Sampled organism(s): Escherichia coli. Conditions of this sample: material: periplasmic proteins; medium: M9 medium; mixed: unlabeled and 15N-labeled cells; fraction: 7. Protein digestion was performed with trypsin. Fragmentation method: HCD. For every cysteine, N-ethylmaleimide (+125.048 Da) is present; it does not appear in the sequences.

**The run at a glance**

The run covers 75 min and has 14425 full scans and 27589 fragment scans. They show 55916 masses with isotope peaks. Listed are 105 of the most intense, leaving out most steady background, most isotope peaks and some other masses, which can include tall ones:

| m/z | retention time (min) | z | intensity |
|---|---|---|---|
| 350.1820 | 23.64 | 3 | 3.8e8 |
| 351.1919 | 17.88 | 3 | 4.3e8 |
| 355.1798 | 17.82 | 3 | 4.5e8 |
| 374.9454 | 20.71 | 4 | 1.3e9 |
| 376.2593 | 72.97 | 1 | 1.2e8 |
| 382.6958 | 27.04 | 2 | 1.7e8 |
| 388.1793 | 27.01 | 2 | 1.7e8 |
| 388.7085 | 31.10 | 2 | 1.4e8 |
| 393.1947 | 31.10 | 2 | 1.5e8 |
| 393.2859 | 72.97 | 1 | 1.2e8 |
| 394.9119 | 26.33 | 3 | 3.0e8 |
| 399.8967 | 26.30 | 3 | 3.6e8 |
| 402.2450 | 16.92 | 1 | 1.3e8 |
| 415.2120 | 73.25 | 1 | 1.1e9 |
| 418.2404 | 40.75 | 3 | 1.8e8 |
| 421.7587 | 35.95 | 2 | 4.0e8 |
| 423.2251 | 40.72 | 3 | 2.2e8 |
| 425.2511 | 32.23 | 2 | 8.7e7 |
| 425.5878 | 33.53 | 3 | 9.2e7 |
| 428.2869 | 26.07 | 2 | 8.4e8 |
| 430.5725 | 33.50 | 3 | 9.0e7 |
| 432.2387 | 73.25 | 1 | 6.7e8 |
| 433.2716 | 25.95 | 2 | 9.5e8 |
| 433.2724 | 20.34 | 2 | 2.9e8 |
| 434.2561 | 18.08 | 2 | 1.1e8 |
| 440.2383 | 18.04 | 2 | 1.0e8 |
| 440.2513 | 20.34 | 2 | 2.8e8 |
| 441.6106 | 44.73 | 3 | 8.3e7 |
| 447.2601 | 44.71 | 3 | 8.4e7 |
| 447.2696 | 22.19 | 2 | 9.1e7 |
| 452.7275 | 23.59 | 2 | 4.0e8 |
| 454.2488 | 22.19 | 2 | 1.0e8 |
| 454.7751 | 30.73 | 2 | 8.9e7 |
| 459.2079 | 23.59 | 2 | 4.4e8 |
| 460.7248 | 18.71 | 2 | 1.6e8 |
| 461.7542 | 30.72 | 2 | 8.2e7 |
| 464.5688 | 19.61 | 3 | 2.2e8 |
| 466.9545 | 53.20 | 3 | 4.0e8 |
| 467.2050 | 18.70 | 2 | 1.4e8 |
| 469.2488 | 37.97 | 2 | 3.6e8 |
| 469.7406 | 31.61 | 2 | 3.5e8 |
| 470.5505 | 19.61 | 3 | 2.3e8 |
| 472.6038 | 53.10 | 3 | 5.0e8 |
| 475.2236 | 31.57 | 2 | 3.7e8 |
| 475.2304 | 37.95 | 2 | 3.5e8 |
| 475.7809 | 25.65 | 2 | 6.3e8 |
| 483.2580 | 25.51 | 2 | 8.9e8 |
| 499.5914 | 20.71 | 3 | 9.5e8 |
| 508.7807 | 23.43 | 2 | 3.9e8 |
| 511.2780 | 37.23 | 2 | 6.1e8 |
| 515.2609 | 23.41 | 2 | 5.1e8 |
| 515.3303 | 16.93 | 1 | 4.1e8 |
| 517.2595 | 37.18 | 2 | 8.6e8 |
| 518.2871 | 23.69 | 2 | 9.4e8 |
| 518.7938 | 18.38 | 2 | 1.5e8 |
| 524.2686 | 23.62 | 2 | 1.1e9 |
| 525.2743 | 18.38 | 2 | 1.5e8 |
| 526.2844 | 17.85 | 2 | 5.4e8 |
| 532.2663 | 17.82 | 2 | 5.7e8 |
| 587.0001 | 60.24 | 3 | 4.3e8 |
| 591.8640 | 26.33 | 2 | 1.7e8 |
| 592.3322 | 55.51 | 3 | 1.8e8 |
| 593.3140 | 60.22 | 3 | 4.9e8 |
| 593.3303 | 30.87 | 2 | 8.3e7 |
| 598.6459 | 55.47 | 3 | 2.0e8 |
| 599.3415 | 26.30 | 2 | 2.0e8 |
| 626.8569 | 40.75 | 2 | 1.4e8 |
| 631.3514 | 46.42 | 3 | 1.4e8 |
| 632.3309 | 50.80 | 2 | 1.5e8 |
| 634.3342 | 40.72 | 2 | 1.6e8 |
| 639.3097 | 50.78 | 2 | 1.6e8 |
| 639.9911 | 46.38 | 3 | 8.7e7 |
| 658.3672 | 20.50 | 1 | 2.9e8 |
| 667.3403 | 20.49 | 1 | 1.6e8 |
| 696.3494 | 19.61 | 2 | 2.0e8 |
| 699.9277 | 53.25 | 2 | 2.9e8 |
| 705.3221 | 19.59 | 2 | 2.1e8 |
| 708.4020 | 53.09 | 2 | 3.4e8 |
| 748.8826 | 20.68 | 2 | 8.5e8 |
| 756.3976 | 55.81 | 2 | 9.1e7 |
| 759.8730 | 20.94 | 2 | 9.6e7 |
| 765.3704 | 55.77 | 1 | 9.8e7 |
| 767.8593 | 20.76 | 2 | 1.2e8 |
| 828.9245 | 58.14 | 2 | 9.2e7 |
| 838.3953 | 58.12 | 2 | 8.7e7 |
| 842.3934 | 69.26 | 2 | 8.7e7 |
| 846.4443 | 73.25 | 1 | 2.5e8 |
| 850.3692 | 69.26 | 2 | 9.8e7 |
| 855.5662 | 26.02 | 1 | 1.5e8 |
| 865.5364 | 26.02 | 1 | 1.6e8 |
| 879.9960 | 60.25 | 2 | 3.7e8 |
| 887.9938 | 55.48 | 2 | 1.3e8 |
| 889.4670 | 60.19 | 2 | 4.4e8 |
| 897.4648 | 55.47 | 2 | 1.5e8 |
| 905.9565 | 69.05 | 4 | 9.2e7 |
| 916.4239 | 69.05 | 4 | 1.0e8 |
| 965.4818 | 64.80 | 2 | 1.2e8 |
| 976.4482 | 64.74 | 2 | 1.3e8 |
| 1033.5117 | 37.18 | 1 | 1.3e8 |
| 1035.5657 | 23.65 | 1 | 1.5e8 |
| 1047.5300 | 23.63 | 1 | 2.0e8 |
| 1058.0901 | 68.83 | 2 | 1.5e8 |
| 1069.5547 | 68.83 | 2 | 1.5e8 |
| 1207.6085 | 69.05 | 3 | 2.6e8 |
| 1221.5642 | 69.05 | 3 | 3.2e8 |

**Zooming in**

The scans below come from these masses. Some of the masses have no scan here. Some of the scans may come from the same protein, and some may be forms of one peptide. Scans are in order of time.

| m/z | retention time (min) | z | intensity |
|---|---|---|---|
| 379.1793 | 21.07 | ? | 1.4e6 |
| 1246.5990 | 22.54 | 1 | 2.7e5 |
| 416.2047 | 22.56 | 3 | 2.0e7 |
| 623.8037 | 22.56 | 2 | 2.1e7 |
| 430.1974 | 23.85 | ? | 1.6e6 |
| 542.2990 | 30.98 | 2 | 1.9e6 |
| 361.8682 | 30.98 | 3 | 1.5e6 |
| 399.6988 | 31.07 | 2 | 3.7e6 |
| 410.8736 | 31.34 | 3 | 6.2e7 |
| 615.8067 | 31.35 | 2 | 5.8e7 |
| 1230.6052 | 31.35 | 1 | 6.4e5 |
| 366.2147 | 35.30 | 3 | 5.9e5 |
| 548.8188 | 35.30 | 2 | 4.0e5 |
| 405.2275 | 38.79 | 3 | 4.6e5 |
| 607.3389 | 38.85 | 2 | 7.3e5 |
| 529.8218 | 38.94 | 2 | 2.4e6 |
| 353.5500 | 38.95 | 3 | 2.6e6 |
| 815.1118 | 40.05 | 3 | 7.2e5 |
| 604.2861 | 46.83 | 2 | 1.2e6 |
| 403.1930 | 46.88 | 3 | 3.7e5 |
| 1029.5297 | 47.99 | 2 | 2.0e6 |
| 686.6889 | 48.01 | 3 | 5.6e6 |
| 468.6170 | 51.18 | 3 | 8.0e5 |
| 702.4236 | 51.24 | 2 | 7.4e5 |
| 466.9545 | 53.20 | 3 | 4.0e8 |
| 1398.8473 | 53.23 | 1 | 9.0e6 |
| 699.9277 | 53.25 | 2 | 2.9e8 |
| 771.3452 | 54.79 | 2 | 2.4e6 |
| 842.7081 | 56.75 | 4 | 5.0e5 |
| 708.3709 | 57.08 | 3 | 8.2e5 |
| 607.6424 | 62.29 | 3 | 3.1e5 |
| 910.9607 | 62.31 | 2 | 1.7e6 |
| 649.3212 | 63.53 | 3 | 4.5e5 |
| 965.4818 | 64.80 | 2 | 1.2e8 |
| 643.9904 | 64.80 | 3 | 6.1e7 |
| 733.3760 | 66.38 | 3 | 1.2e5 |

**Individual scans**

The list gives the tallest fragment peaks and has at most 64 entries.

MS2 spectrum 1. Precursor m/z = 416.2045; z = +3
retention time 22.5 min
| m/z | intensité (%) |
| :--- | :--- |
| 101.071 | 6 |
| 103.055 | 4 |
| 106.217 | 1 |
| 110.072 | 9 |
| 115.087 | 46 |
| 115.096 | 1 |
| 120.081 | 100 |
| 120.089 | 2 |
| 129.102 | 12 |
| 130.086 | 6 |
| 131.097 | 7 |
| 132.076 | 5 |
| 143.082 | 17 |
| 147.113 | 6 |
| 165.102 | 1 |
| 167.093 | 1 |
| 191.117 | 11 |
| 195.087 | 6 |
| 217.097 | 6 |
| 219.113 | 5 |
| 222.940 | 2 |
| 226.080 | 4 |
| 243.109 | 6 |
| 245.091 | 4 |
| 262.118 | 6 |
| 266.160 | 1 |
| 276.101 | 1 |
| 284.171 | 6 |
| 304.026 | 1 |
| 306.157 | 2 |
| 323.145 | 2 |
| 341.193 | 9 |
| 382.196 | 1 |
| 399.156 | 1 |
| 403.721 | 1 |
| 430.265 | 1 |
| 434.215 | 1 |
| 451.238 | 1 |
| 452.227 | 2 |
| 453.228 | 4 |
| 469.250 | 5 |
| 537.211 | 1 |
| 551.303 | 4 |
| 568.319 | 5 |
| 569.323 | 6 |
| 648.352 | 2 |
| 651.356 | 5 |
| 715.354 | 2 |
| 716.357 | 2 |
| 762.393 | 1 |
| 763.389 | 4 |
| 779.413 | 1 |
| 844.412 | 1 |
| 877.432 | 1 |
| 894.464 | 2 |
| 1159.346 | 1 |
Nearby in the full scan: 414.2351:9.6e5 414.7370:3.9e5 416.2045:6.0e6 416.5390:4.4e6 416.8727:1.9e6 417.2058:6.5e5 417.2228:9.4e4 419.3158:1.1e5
Call: AAFNQM[Oxidation]VQGHK
Match probability: 0.99
Fragment matches:
147.113  y1
284.171  y2
341.193  y3
469.250  y4
568.319  y5
715.354  y6
143.082  b2
129.102  y1-H2O
130.086  y1-NH3
266.160  y2-H2O
451.238  y4-H2O
452.227  y4-NH3
651.356  y6-CH4SO
779.413  y7-CH4SO
115.087  a2
167.093  internal GH-CO
191.117  internal AF-CO
195.087  internal GH
219.113  internal AF
243.109  internal NQ
262.118  internal FN
276.101  internal QM[Oxidation]
323.145  internal QGH
537.211  internal FNQM[Oxidation]
101.071  immonium Q
110.072  immonium H
120.081  immonium F

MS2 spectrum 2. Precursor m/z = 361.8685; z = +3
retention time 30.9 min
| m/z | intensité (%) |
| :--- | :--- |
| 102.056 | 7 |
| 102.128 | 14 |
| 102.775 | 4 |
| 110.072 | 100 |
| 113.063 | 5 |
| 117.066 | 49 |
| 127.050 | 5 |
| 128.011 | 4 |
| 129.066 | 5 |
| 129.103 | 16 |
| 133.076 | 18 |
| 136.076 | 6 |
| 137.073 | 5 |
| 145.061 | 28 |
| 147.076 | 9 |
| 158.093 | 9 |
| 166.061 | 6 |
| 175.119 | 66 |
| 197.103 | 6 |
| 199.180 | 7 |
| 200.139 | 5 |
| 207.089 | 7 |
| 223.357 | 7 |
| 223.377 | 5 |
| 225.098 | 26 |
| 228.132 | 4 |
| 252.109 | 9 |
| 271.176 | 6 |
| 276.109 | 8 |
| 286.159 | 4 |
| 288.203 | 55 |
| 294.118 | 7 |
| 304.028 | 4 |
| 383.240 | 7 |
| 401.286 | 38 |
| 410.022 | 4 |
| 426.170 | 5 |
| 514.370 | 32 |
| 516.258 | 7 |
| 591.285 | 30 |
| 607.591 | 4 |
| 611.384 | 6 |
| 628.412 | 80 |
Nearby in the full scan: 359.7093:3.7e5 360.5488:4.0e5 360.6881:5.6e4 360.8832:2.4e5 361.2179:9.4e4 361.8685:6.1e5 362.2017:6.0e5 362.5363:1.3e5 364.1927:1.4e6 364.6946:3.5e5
Call: GSSSHNLLLR
Match probability: 0.99
Fragment matches:
175.119  y1
288.203  y2
401.286  y3
514.370  y4
628.412  y5
383.240  y6^2
145.061  b2
158.093  y1-NH3
271.176  y2-NH3
611.384  y5-NH3
127.050  b2-H2O
117.066  a2
197.103  internal SH-CO
200.139  internal NL-CO
207.089  internal SH-H2O
225.098  internal SH
228.132  internal NL
252.109  internal HN
426.170  internal SSHN
110.072  immonium H

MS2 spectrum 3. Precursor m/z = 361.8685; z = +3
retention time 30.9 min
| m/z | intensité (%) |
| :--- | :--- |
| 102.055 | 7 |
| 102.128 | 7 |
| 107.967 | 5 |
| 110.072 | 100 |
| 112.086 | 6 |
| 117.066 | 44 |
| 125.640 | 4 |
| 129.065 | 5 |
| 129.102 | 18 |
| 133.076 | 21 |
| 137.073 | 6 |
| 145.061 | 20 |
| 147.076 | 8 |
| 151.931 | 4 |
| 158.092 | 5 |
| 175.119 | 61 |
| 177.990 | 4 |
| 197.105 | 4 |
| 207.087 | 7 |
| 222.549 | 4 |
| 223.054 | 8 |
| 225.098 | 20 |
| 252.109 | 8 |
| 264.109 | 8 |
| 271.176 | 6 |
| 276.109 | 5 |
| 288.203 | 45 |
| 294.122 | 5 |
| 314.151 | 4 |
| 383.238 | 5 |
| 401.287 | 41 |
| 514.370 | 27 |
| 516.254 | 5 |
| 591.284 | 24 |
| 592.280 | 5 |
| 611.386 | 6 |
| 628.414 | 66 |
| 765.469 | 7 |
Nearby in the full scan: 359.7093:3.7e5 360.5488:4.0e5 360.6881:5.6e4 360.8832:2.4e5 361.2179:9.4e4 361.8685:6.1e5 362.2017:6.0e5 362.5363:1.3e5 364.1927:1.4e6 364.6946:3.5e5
The same precursor as scan 2 and at about the same time. Recurring here: that scan's b2, y1, y2, y3, y4, y5 and y6^2.
Call: GSSSHNLLLR
Match probability: 0.99
Fragment matches:
175.119  y1
288.203  y2
401.287  y3
514.370  y4
628.414  y5
765.469  y6
383.238  y6^2
145.061  b2
158.092  y1-NH3
271.176  y2-NH3
611.386  y5-NH3
117.066  a2
197.105  internal SH-CO
207.087  internal SH-H2O
225.098  internal SH
252.109  internal HN
110.072  immonium H
112.086  immonium R-NH3

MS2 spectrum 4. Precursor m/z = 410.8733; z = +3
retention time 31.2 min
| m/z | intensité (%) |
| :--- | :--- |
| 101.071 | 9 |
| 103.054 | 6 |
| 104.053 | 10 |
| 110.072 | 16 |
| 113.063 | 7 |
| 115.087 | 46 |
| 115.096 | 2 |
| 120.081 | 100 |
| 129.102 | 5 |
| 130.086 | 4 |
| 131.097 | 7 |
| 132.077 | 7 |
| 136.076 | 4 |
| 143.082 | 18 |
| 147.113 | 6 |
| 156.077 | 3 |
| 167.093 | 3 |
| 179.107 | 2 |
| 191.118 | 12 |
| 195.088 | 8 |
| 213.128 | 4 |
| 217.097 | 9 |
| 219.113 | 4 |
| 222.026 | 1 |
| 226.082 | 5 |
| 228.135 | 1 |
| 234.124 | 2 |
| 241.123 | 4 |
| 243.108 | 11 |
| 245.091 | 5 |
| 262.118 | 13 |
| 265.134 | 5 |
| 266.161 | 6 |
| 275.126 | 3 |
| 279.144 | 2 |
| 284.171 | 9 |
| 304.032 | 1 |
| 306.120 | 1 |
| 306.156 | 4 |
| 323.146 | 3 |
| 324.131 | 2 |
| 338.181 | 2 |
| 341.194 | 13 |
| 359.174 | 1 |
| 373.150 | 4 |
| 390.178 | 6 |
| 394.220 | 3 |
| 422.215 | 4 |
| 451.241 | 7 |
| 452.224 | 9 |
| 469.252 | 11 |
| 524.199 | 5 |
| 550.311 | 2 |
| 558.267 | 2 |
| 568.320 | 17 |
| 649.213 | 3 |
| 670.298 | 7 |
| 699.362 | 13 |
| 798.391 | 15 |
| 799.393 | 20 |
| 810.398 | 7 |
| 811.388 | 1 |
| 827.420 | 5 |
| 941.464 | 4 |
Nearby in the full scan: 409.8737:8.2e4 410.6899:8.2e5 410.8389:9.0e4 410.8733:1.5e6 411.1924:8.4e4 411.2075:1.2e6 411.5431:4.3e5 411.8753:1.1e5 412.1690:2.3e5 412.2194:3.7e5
Against scan 1, the neutral mass is about 15.99 Da lighter. Shared peaks include scan 1's b2, y1, y2, y3, y4 and y5. Moved by the same mass: that scan's y6 to 699.362.
Call: AAFNQMVQGHK
Match probability: 0.99
Fragment matches:
147.113  y1
284.171  y2
341.194  y3
469.252  y4
568.320  y5
699.362  y6
827.420  y7
941.464  y8
143.082  b2
129.102  y1-H2O
130.086  y1-NH3
266.161  y2-H2O
451.241  y4-H2O
452.224  y4-NH3
810.398  y7-NH3
115.087  a2
167.093  internal GH-CO
191.118  internal AF-CO
195.088  internal GH
219.113  internal AF
228.135  internal VQ
234.124  internal FN-CO
243.108  internal NQ
262.118  internal FN
323.146  internal QGH
359.174  internal QMV
390.178  internal FNQ
422.215  internal VQGH
101.071  immonium Q
104.053  immonium M
110.072  immonium H
120.081  immonium F

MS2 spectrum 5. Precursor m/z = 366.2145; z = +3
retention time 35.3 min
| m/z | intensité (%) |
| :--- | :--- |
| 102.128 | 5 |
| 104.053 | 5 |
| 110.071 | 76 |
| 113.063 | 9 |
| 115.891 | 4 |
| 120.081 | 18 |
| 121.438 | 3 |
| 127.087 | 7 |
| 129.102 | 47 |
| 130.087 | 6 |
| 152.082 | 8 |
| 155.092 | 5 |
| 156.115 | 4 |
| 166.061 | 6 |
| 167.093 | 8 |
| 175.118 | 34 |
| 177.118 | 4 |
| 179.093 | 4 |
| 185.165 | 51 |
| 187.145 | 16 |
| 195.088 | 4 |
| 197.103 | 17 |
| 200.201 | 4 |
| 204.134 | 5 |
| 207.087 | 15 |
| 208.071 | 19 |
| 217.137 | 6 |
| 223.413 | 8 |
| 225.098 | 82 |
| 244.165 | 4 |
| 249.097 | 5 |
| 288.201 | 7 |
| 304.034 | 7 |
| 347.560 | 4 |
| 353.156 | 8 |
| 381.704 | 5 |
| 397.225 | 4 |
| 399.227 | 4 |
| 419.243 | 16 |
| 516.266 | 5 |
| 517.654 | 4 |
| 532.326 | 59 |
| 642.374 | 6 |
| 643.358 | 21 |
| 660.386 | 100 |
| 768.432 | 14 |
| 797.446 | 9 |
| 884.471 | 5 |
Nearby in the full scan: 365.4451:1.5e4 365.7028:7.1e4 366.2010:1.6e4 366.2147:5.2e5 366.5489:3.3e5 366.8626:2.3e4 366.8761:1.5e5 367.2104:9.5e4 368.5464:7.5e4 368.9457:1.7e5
Call: VISHQLMLR
Match probability: 0.99
Fragment matches:
175.118  y1
288.201  y2
419.243  y3
532.326  y4
660.386  y5
797.446  y6
399.227  y6^2
884.471  y7
643.358  y5-NH3
185.165  a2
197.103  internal SH-CO
207.087  internal SH-H2O
225.098  internal SH
353.156  internal SHQ
104.053  immonium M
110.071  immonium H

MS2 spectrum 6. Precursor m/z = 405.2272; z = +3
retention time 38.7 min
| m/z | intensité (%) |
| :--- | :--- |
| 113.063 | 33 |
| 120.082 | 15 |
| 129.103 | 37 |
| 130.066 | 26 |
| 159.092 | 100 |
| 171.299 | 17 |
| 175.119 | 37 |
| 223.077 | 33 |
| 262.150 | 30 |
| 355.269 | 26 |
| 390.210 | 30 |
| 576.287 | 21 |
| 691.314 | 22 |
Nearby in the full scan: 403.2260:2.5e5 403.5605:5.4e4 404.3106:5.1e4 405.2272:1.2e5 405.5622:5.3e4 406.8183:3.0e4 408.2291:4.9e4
Call: KLIPADWQSR
Match probability: 0.99
Fragment matches:
175.119  y1
262.150  y2
390.210  y3
576.287  y4
691.314  y5
355.269  b3
159.092  immonium W

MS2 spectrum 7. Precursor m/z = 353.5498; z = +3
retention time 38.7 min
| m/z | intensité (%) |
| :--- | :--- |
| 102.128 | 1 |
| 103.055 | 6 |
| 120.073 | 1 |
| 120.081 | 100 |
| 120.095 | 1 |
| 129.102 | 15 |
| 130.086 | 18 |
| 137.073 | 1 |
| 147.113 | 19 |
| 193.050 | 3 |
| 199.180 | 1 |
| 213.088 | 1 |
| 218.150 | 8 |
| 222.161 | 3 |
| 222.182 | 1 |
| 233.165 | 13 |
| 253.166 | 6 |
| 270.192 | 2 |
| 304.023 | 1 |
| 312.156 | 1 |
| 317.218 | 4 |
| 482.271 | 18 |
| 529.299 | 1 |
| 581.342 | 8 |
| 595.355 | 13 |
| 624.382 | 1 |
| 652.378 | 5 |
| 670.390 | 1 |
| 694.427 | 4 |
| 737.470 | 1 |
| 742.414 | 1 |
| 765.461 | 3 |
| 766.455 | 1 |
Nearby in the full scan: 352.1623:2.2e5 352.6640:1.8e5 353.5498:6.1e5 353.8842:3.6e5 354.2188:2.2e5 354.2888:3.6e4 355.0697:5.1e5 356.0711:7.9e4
Call: FLLRPDVAK
Match probability: 0.98
Fragment matches:
147.113  y1
218.150  y2
317.218  y3
529.299  y5
129.102  y1-H2O
130.086  y1-NH3
233.165  a2
213.088  internal PD
270.192  internal LR
312.156  internal PDV
482.271  internal LRPD
120.081  immonium F

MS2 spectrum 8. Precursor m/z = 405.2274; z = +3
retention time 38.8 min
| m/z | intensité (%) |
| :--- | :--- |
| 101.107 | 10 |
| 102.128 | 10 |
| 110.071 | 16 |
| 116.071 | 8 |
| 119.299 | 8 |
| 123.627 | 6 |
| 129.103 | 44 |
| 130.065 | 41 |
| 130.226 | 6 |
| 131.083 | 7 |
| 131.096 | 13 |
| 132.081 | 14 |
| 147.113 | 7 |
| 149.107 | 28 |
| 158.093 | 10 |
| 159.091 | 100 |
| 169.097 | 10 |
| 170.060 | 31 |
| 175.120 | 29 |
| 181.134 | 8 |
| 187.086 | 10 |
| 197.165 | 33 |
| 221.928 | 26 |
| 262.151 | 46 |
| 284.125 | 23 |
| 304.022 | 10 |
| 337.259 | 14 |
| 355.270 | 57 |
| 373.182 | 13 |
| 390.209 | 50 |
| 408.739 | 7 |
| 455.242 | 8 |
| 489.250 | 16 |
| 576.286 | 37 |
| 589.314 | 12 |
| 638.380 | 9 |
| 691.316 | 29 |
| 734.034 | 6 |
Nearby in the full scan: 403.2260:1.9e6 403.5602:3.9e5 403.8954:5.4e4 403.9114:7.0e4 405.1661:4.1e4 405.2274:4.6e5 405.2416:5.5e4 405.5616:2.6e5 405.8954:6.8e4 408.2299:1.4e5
The same precursor as scan 6 and at about the same time. The peaks in common include scan 6's b3, y1, y2, y3, y4 and y5.
Call: KLIPADWQSR
Match probability: 0.99
Fragment matches:
175.120  y1
262.151  y2
390.209  y3
576.286  y4
691.316  y5
355.270  b3
158.093  y1-NH3
373.182  y3-NH3
337.259  b3-H2O
101.107  a1
169.097  internal PA
284.125  internal PAD
159.091  immonium W

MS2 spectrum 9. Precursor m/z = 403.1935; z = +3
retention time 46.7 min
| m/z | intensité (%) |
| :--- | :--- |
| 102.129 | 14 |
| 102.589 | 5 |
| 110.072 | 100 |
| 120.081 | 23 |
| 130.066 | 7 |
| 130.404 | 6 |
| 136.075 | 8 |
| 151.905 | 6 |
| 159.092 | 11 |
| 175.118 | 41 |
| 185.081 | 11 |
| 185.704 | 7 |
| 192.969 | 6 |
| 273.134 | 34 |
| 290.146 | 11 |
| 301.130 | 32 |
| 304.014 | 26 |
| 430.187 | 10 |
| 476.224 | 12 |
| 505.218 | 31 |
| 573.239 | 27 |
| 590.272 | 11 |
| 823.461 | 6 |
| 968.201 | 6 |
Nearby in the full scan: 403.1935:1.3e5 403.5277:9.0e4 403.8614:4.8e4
Call: HYFGINWDR
Match probability: 0.99
Fragment matches:
175.118  y1
290.146  y2
476.224  y3
590.272  y4
301.130  b2
505.218  b4
573.239  y4-NH3
430.187  b3-H2O
273.134  a2
110.072  immonium H
120.081  immonium F
136.075  immonium Y
159.092  immonium W

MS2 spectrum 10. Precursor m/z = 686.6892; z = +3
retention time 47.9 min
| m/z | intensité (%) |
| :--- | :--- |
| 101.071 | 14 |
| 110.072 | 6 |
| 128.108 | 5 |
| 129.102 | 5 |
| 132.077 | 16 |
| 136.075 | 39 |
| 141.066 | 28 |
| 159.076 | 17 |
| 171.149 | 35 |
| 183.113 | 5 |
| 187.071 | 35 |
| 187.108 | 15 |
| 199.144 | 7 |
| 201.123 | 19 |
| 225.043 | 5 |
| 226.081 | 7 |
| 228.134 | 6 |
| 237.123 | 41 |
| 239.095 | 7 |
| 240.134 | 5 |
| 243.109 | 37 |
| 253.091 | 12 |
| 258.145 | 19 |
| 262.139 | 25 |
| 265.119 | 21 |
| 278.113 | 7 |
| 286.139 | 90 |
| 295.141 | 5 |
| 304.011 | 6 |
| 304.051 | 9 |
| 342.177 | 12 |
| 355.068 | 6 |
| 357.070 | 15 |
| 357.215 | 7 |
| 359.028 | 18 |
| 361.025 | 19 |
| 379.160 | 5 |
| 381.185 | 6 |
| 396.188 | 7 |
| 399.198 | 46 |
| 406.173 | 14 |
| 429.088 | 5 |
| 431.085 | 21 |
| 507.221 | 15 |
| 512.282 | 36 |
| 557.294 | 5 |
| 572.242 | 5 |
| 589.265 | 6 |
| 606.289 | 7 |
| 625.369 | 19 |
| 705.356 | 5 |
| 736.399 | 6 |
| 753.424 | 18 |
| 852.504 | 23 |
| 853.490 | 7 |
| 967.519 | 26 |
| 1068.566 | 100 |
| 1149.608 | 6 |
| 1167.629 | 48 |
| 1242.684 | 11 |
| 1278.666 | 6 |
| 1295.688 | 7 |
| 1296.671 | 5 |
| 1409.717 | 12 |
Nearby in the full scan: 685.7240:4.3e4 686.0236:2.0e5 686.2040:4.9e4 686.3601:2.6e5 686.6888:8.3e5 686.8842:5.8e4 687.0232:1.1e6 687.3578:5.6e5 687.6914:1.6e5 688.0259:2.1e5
Call: ADVVTYNQVTDVQILHDK
Match probability: 0.99
Fragment matches:
262.139  y2
399.198  y3
512.282  y4
625.369  y5
753.424  y6
967.519  y8
1068.566  y9
1167.629  y10
1295.688  y11
187.071  b2
286.139  b3
129.102  y1-H2O
381.185  y3-H2O
736.399  y6-NH3
1278.666  y11-NH3
159.076  a2
258.145  a3
171.149  internal VV-CO
183.113  internal VT-H2O
199.144  internal VV
201.123  internal VT
228.134  internal QV
237.123  internal TY-CO
243.109  internal NQ
253.091  internal HD
265.119  internal TY
278.113  internal YN
342.177  internal NQV
379.160  internal TYN
406.173  internal YNQ
507.221  internal TYNQ
101.071  immonium Q
110.072  immonium H
136.075  immonium Y

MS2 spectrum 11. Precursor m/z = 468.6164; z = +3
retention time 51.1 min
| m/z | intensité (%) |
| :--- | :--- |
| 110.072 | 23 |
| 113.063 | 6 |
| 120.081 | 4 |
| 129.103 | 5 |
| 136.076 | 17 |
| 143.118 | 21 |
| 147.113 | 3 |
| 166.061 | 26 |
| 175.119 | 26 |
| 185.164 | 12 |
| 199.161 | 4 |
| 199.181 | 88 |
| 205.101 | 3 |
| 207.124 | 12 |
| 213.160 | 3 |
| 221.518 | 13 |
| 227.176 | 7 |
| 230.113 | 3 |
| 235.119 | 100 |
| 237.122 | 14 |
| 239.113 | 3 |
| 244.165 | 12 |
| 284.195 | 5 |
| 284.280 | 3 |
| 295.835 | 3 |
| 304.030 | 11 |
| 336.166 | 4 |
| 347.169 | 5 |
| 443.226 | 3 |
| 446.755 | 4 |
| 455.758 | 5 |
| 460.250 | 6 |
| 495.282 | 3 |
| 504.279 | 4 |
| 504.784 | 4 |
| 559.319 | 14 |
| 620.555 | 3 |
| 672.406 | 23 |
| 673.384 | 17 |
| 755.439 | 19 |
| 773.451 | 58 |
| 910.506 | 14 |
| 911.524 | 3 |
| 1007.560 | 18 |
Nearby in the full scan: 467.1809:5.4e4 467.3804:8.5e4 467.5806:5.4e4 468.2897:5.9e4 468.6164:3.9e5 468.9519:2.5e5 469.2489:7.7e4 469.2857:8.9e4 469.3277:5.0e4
Call: LIGIPHTIVLGDR
Match probability: 0.99
Fragment matches:
175.119  y1
347.169  y3
460.250  y4
559.319  y5
672.406  y6
773.451  y7
910.506  y8
455.758  y8^2
1007.560  y9
504.279  y9^2
227.176  b2
284.195  b3
443.226  y4-NH3
755.439  y7-H2O
446.755  y8-H2O^2
495.282  y9-H2O^2
199.181  a2
185.164  internal IV-CO
207.124  internal PH-CO
213.160  internal IV
235.119  internal PH
239.113  internal HT
336.166  internal PHT
110.072  immonium H
504.784  y9^2+i

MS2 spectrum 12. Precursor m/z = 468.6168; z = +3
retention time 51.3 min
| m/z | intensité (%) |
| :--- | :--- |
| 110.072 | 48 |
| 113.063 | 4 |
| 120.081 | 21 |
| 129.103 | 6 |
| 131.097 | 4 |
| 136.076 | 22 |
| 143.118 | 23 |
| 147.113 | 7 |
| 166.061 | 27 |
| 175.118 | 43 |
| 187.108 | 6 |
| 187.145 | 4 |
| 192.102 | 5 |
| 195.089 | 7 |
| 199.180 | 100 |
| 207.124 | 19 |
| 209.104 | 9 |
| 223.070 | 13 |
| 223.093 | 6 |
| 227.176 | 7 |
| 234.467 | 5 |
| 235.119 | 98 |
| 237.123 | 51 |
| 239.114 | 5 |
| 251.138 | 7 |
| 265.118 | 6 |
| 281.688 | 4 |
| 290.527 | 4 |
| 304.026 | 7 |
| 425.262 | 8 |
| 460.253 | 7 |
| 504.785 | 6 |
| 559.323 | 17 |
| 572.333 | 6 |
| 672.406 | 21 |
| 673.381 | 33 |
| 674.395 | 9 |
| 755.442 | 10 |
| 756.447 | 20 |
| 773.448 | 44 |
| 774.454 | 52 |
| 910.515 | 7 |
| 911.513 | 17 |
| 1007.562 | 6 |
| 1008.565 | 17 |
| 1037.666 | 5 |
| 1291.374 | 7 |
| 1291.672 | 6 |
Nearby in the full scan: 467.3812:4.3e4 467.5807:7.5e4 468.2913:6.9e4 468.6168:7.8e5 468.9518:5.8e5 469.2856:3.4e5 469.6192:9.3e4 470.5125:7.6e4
Same precursor as scan 11 and at about the same time. Shared peaks include scan 11's b2, y1, y4, y5, y6, y7, y8 and y9.
Call: LIGIPHTIVLGDR
Match probability: 0.99
Fragment matches:
175.118  y1
460.253  y4
559.323  y5
672.406  y6
773.448  y7
910.515  y8
1007.562  y9
227.176  b2
755.442  y7-H2O
199.180  a2
110.072  immonium H

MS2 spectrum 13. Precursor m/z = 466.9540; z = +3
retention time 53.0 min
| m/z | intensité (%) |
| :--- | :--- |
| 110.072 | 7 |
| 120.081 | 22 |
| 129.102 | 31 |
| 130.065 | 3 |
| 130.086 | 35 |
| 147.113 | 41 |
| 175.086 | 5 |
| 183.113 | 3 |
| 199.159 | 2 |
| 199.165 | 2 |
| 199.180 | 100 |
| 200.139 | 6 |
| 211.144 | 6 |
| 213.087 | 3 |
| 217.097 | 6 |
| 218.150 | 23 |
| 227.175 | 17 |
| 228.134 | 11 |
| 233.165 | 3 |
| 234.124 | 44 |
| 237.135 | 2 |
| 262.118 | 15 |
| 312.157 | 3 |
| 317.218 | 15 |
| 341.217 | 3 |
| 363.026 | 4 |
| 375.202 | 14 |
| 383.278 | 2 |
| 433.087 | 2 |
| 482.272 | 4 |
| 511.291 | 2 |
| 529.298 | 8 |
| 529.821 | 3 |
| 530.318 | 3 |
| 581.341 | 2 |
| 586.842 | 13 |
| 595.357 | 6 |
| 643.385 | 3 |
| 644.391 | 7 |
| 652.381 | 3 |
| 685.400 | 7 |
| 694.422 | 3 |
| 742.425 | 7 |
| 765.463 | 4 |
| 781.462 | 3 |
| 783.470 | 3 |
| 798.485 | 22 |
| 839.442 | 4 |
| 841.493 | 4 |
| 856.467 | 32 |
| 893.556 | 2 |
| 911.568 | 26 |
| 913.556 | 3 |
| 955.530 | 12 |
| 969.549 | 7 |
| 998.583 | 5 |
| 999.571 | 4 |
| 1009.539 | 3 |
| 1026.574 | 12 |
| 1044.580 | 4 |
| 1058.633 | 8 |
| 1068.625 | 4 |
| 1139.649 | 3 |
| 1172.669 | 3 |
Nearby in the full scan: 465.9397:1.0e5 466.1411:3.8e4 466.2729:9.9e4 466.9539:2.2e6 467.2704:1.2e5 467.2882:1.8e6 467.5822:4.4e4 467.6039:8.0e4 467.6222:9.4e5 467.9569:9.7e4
Relative to scan 7, the neutral mass is about 340.21 Da heavier. The peaks in common include scan 7's y1, y2, y3 and y5.
Call: LINFLLRPDVAK
Match probability: 0.99
Fragment matches:
147.113  y1
218.150  y2
317.218  y3
529.298  y5
685.400  y6
798.485  y7
911.568  y8
1058.633  y9
529.821  y9^2
1172.669  y10
586.842  y10^2
643.385  y11^2
227.175  b2
341.217  b3
129.102  y1-H2O
130.086  y1-NH3
200.139  y2-H2O
511.291  y5-H2O
781.462  y7-NH3
893.556  y8-H2O
199.180  a2
213.087  internal PD
228.134  internal IN
234.124  internal NF-CO
262.118  internal NF
312.157  internal PDV
375.202  internal INF
383.278  internal LLR
482.272  internal LRPD
120.081  immonium F
530.318  y9^2+i

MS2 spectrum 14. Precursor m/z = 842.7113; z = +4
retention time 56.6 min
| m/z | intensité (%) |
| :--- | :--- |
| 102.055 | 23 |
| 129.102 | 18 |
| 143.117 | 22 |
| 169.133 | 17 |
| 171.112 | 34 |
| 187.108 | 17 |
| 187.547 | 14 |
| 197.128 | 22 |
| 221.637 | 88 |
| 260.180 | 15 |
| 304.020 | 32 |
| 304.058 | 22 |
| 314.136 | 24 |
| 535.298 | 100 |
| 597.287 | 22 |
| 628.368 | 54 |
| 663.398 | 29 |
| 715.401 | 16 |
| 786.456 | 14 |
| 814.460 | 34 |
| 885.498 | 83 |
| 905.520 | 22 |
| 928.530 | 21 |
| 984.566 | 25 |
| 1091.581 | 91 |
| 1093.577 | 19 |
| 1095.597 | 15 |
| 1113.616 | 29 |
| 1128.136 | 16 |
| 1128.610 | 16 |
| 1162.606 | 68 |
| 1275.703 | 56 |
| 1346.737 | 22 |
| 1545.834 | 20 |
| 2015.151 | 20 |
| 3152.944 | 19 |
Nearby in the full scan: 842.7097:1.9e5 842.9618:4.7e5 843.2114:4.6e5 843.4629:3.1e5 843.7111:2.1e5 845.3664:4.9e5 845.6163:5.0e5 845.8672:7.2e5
Call: GKTDLISVAVEPTDSPVIAQALAGEEIKPGPHK
Match probability: 0.90
Fragment matches:
535.298  y5
663.398  y6
905.520  y8
1091.581  y10
1162.606  y11
1275.703  y12
1346.737  y13
1545.834  y15
628.368  b6
715.401  b7
814.460  b8
885.498  b9
984.566  b10
1113.616  b11
129.102  y1-H2O
1095.597  b11-H2O
143.117  internal VA-CO
169.133  internal PV-CO
171.112  internal VA
187.108  internal SV
197.128  internal PV
314.136  internal PTD
597.287  internal PTDSPV
102.055  immonium E

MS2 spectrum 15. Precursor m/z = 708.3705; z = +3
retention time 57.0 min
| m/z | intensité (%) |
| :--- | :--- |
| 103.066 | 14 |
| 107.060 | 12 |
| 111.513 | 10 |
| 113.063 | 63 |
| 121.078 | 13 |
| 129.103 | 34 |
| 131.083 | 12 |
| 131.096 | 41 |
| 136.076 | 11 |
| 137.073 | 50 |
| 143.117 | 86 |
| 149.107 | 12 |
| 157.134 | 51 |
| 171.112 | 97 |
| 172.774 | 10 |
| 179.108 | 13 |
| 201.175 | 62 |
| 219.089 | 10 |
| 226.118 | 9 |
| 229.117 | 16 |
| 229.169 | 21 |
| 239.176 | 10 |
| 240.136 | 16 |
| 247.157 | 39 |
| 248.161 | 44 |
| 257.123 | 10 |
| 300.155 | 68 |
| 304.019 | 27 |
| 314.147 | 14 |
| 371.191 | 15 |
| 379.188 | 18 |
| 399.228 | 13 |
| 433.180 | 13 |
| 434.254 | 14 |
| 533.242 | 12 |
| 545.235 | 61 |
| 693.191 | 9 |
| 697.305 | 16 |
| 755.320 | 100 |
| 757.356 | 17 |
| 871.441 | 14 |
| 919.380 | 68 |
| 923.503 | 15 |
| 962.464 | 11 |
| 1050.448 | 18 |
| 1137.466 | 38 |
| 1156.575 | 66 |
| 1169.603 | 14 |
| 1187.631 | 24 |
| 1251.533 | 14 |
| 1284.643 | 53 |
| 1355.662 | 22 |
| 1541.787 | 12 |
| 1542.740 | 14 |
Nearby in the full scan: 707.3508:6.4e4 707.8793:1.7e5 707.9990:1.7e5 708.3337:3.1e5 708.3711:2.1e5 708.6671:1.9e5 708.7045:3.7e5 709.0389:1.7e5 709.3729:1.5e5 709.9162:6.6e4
Call: VAIDAINAAGAPHCFLSVTK
Match probability: 0.90
Fragment matches:
248.161  y2
434.254  y4
1156.575  y9
1284.643  y11
1355.662  y12
171.112  b2
399.228  b4
129.103  y1-H2O
143.117  a2
226.118  internal GAP
257.123  internal NAA
300.155  internal AID
314.147  internal NAAG
371.191  internal AIDA

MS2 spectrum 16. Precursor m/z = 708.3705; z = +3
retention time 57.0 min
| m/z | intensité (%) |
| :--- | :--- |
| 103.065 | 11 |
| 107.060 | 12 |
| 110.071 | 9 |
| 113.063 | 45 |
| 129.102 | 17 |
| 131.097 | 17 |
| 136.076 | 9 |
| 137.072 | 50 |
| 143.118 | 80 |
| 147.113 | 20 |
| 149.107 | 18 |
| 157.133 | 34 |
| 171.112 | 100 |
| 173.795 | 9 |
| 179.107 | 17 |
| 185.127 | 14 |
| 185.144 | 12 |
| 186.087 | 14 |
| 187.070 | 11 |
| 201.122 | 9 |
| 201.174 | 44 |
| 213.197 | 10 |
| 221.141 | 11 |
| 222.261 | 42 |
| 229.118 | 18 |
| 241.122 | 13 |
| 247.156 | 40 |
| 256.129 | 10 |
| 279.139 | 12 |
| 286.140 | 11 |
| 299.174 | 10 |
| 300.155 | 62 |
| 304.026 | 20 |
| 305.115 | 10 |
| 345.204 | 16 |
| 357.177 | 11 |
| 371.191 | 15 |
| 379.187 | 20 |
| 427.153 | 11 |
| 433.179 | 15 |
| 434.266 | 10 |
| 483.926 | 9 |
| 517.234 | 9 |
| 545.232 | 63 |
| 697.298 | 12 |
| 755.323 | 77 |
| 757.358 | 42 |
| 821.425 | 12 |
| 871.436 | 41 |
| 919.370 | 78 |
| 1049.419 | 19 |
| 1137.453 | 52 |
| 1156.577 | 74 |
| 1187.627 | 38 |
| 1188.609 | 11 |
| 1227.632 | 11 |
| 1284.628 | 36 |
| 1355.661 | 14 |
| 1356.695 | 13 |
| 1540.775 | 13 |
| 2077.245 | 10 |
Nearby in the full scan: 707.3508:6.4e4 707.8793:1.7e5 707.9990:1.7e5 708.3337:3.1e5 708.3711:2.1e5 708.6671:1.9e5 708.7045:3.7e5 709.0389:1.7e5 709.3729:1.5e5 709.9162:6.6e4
Same precursor as scan 15 and at about the same time. The peaks in common include that scan's b2, y9, y11 and y12.
Call: VAIDAINAAGAPHCFLSVTK
Match probability: 0.90
Fragment matches:
147.113  y1
434.266  y4
1156.577  y9
1227.632  y10
1284.628  y11
1355.661  y12
1540.775  y14
171.112  b2
129.102  y1-H2O
143.118  a2
300.155  internal AID
371.191  internal AIDA
110.071  immonium H

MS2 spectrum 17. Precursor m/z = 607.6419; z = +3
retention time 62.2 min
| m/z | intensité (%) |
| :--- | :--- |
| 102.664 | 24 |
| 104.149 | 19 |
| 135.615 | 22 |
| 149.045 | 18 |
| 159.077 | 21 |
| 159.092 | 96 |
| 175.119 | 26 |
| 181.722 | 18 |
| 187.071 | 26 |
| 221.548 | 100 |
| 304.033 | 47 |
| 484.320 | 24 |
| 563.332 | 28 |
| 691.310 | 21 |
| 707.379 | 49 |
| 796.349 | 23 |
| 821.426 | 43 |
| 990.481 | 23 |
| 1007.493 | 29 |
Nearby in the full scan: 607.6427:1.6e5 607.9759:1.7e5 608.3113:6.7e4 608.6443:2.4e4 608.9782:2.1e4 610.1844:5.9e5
Call: GEVNLGMIWNGSAFVAR
Match probability: 0.90
Fragment matches:
175.119  y1
563.332  y5
707.379  y7
821.426  y8
1007.493  y9
187.071  b2
990.481  y9-NH3
159.077  a2
159.092  immonium W

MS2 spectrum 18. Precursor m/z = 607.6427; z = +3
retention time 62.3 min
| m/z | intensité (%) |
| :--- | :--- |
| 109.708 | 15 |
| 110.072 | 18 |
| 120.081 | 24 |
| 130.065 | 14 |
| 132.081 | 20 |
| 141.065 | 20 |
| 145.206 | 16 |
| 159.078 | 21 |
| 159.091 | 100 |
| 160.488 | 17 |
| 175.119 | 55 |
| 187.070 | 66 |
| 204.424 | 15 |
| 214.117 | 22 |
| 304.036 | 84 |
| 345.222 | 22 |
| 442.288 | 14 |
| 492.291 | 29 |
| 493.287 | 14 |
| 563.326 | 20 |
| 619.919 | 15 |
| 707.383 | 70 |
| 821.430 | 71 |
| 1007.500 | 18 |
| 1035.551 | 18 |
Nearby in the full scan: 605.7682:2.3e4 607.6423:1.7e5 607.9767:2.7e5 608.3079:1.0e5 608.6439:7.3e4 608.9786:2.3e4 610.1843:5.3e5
The same precursor as scan 17 and at about the same time. The peaks in common include scan 17's b2, y1, y5, y7, y8 and y9.
Call: GEVNLGMIWNGSAFVAR
Match probability: 0.99
Fragment matches:
175.119  y1
345.222  y3
492.291  y4
563.326  y5
707.383  y7
821.430  y8
1007.500  y9
187.070  b2
159.078  a2
214.117  internal VN
120.081  immonium F
159.091  immonium W

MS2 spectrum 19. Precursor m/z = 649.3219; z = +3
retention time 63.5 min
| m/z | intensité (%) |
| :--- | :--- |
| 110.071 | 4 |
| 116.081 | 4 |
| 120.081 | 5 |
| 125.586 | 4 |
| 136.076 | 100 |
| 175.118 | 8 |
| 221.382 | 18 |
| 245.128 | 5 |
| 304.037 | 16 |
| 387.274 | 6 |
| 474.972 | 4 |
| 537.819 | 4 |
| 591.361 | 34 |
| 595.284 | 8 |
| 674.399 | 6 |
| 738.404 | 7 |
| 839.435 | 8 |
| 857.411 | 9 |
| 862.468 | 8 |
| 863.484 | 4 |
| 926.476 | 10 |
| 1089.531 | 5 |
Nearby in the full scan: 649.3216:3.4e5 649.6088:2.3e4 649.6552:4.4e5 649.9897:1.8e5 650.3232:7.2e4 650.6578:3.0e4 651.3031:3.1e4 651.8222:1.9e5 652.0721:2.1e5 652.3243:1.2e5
Call: LPNNSSPFYSTM[Oxidation]GFLVR
Match probability: 0.90
Fragment matches:
175.118  y1
387.274  y3
591.361  y5
738.404  y6
839.435  y7
926.476  y8
1089.531  y9
857.411  b8
674.399  y6-CH4SO
595.284  b6-H2O
245.128  internal PF
120.081  immonium F
136.076  immonium Y

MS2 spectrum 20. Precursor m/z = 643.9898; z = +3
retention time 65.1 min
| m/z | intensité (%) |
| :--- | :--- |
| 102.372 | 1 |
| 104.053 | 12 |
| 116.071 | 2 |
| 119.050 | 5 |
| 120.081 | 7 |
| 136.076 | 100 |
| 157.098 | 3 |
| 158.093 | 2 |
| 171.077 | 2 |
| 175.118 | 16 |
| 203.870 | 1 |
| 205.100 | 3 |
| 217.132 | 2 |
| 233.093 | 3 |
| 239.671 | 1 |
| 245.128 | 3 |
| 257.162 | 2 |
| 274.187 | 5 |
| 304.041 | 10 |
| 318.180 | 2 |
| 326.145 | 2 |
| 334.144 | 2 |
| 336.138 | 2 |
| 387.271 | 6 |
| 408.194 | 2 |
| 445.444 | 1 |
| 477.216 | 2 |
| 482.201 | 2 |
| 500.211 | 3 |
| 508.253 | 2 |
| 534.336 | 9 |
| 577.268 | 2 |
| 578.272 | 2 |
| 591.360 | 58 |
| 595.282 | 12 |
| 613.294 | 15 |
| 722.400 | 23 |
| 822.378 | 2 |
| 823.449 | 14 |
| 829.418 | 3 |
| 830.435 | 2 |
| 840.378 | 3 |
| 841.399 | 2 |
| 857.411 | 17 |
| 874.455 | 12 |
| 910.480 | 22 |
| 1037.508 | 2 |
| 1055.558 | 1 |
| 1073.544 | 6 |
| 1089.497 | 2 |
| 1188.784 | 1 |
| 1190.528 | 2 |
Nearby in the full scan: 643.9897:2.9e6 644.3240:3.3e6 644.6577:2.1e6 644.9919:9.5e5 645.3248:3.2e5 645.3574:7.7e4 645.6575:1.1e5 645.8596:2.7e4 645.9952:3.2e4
Compared with scan 19, this peptide measures about 16.00 Da lighter. The peaks in common include that scan's b8, y1, y3 and y5. Moved by the same mass: scan 19's y6 to 722.400, y7 to 823.449, y8 to 910.480, y9 to 1073.544.
Call: LPNNSSPFYSTMGFLVR
Match probability: 0.99
Fragment matches:
175.118  y1
274.187  y2
387.271  y3
534.336  y4
591.360  y5
722.400  y6
823.449  y7
910.480  y8
1073.544  y9
613.294  b6
857.411  b8
158.093  y1-NH3
257.162  y2-NH3
508.253  b5-H2O
595.282  b6-H2O
1089.497  b10-H2O
829.418  a8
205.100  internal TM-CO
217.132  internal PF-CO
233.093  internal TM
245.128  internal PF
318.180  internal GFL
326.145  internal PNN
336.138  internal MGF
500.211  internal PNNSS
104.053  immonium M
120.081  immonium F
136.076  immonium Y

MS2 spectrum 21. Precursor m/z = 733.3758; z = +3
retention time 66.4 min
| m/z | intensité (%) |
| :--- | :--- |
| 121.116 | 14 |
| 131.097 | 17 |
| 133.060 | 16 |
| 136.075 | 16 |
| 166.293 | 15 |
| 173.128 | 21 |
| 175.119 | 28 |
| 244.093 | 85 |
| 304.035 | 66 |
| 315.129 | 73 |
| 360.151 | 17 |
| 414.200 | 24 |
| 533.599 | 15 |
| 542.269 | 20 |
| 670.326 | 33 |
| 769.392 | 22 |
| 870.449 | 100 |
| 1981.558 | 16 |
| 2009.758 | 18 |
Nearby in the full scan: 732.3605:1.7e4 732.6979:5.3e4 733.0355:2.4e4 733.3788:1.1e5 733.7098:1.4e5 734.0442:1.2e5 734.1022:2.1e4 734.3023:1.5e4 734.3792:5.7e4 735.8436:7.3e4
Call: DQAVLIEPFDTVTVQGFYR
Match probability: 0.90
Fragment matches:
175.119  y1
542.269  y4
670.326  y5
769.392  y6
870.449  y7
244.093  b2
315.129  b3
414.200  b4
136.075  immonium Y

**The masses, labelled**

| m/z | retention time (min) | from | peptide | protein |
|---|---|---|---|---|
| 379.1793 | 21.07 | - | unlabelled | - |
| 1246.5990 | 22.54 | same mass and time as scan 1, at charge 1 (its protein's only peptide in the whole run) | AAFNQM[Oxidation]VQGHK | ivy (rests on one peptide) |
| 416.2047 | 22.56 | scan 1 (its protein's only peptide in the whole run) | AAFNQM[Oxidation]VQGHK | ivy (rests on one peptide) |
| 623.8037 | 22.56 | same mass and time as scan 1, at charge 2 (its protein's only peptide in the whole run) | AAFNQM[Oxidation]VQGHK | ivy (rests on one peptide) |
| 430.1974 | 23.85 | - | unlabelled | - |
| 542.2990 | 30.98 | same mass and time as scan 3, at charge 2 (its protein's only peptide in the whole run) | GSSSHNLLLR | ssuA (rests on one peptide) |
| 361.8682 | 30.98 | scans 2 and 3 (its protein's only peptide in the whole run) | GSSSHNLLLR | ssuA (rests on one peptide) |
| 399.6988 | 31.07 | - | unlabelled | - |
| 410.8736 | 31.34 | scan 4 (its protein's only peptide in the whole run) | AAFNQMVQGHK | ivy (rests on one peptide) |
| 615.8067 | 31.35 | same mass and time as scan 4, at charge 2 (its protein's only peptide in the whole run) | AAFNQMVQGHK | ivy (rests on one peptide) |
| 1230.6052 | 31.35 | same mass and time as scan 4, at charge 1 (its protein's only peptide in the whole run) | AAFNQMVQGHK | ivy (rests on one peptide) |
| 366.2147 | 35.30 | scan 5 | VISHQLMLR | proS |
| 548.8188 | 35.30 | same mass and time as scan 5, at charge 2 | VISHQLMLR | proS |
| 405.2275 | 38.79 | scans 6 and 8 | KLIPADWQSR | cysP |
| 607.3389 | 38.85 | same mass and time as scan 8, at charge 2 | KLIPADWQSR | cysP |
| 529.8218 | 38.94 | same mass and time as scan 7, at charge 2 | FLLRPDVAK | potD |
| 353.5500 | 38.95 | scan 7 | FLLRPDVAK | potD |
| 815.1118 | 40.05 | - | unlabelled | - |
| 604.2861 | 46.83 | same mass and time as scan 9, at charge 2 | HYFGINWDR | proS |
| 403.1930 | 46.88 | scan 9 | HYFGINWDR | proS |
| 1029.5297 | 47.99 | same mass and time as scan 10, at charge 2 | ADVVTYNQVTDVQILHDK | cysP |
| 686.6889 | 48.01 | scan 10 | ADVVTYNQVTDVQILHDK | cysP |
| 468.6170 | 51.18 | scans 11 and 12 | LIGIPHTIVLGDR | proS |
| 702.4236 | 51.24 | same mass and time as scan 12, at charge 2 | LIGIPHTIVLGDR | proS |
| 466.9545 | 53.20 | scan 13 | LINFLLRPDVAK | potD |
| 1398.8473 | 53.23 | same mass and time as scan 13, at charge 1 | LINFLLRPDVAK | potD |
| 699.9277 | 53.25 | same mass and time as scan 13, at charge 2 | LINFLLRPDVAK | potD |
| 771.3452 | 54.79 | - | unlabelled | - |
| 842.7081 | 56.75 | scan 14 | GKTDLISVAVEPTDSPVIAQALAGEEIKPGPHK | cysK |
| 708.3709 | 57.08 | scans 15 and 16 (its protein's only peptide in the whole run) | VAIDAINAAGAPHCFLSVTK | aroG (rests on one peptide) |
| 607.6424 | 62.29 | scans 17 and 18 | GEVNLGMIWNGSAFVAR | potD |
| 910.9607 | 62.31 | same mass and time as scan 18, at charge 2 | GEVNLGMIWNGSAFVAR | potD |
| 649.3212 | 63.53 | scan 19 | LPNNSSPFYSTM[Oxidation]GFLVR | cysP |
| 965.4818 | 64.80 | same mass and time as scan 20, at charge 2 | LPNNSSPFYSTMGFLVR | cysP |
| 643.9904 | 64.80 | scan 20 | LPNNSSPFYSTMGFLVR | cysP |
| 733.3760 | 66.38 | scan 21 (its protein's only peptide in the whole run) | DQAVLIEPFDTVTVQGFYR | ydgH (rests on one peptide) |

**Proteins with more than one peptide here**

- Scans 5, 9, 11 and 12: 3 peptides of Proline--tRNA ligase (proS, Q8X8W2). These scans cover residues 20-28, 369-377 and 525-537 of its 572 residues.
- Scans 6, 8, 10, 19 and 20: 3 peptides of Thiosulfate-binding protein (cysP, P16700). These scans cover residues 82-99 and 101-127 of its 338 residues.
- Scans 7, 13, 17 and 18: 3 peptides of Spermidine/putrescine-binding periplasmic protein (potD, P0AFK9). These scans cover residues 221-237 and 274-285 of its 348 residues.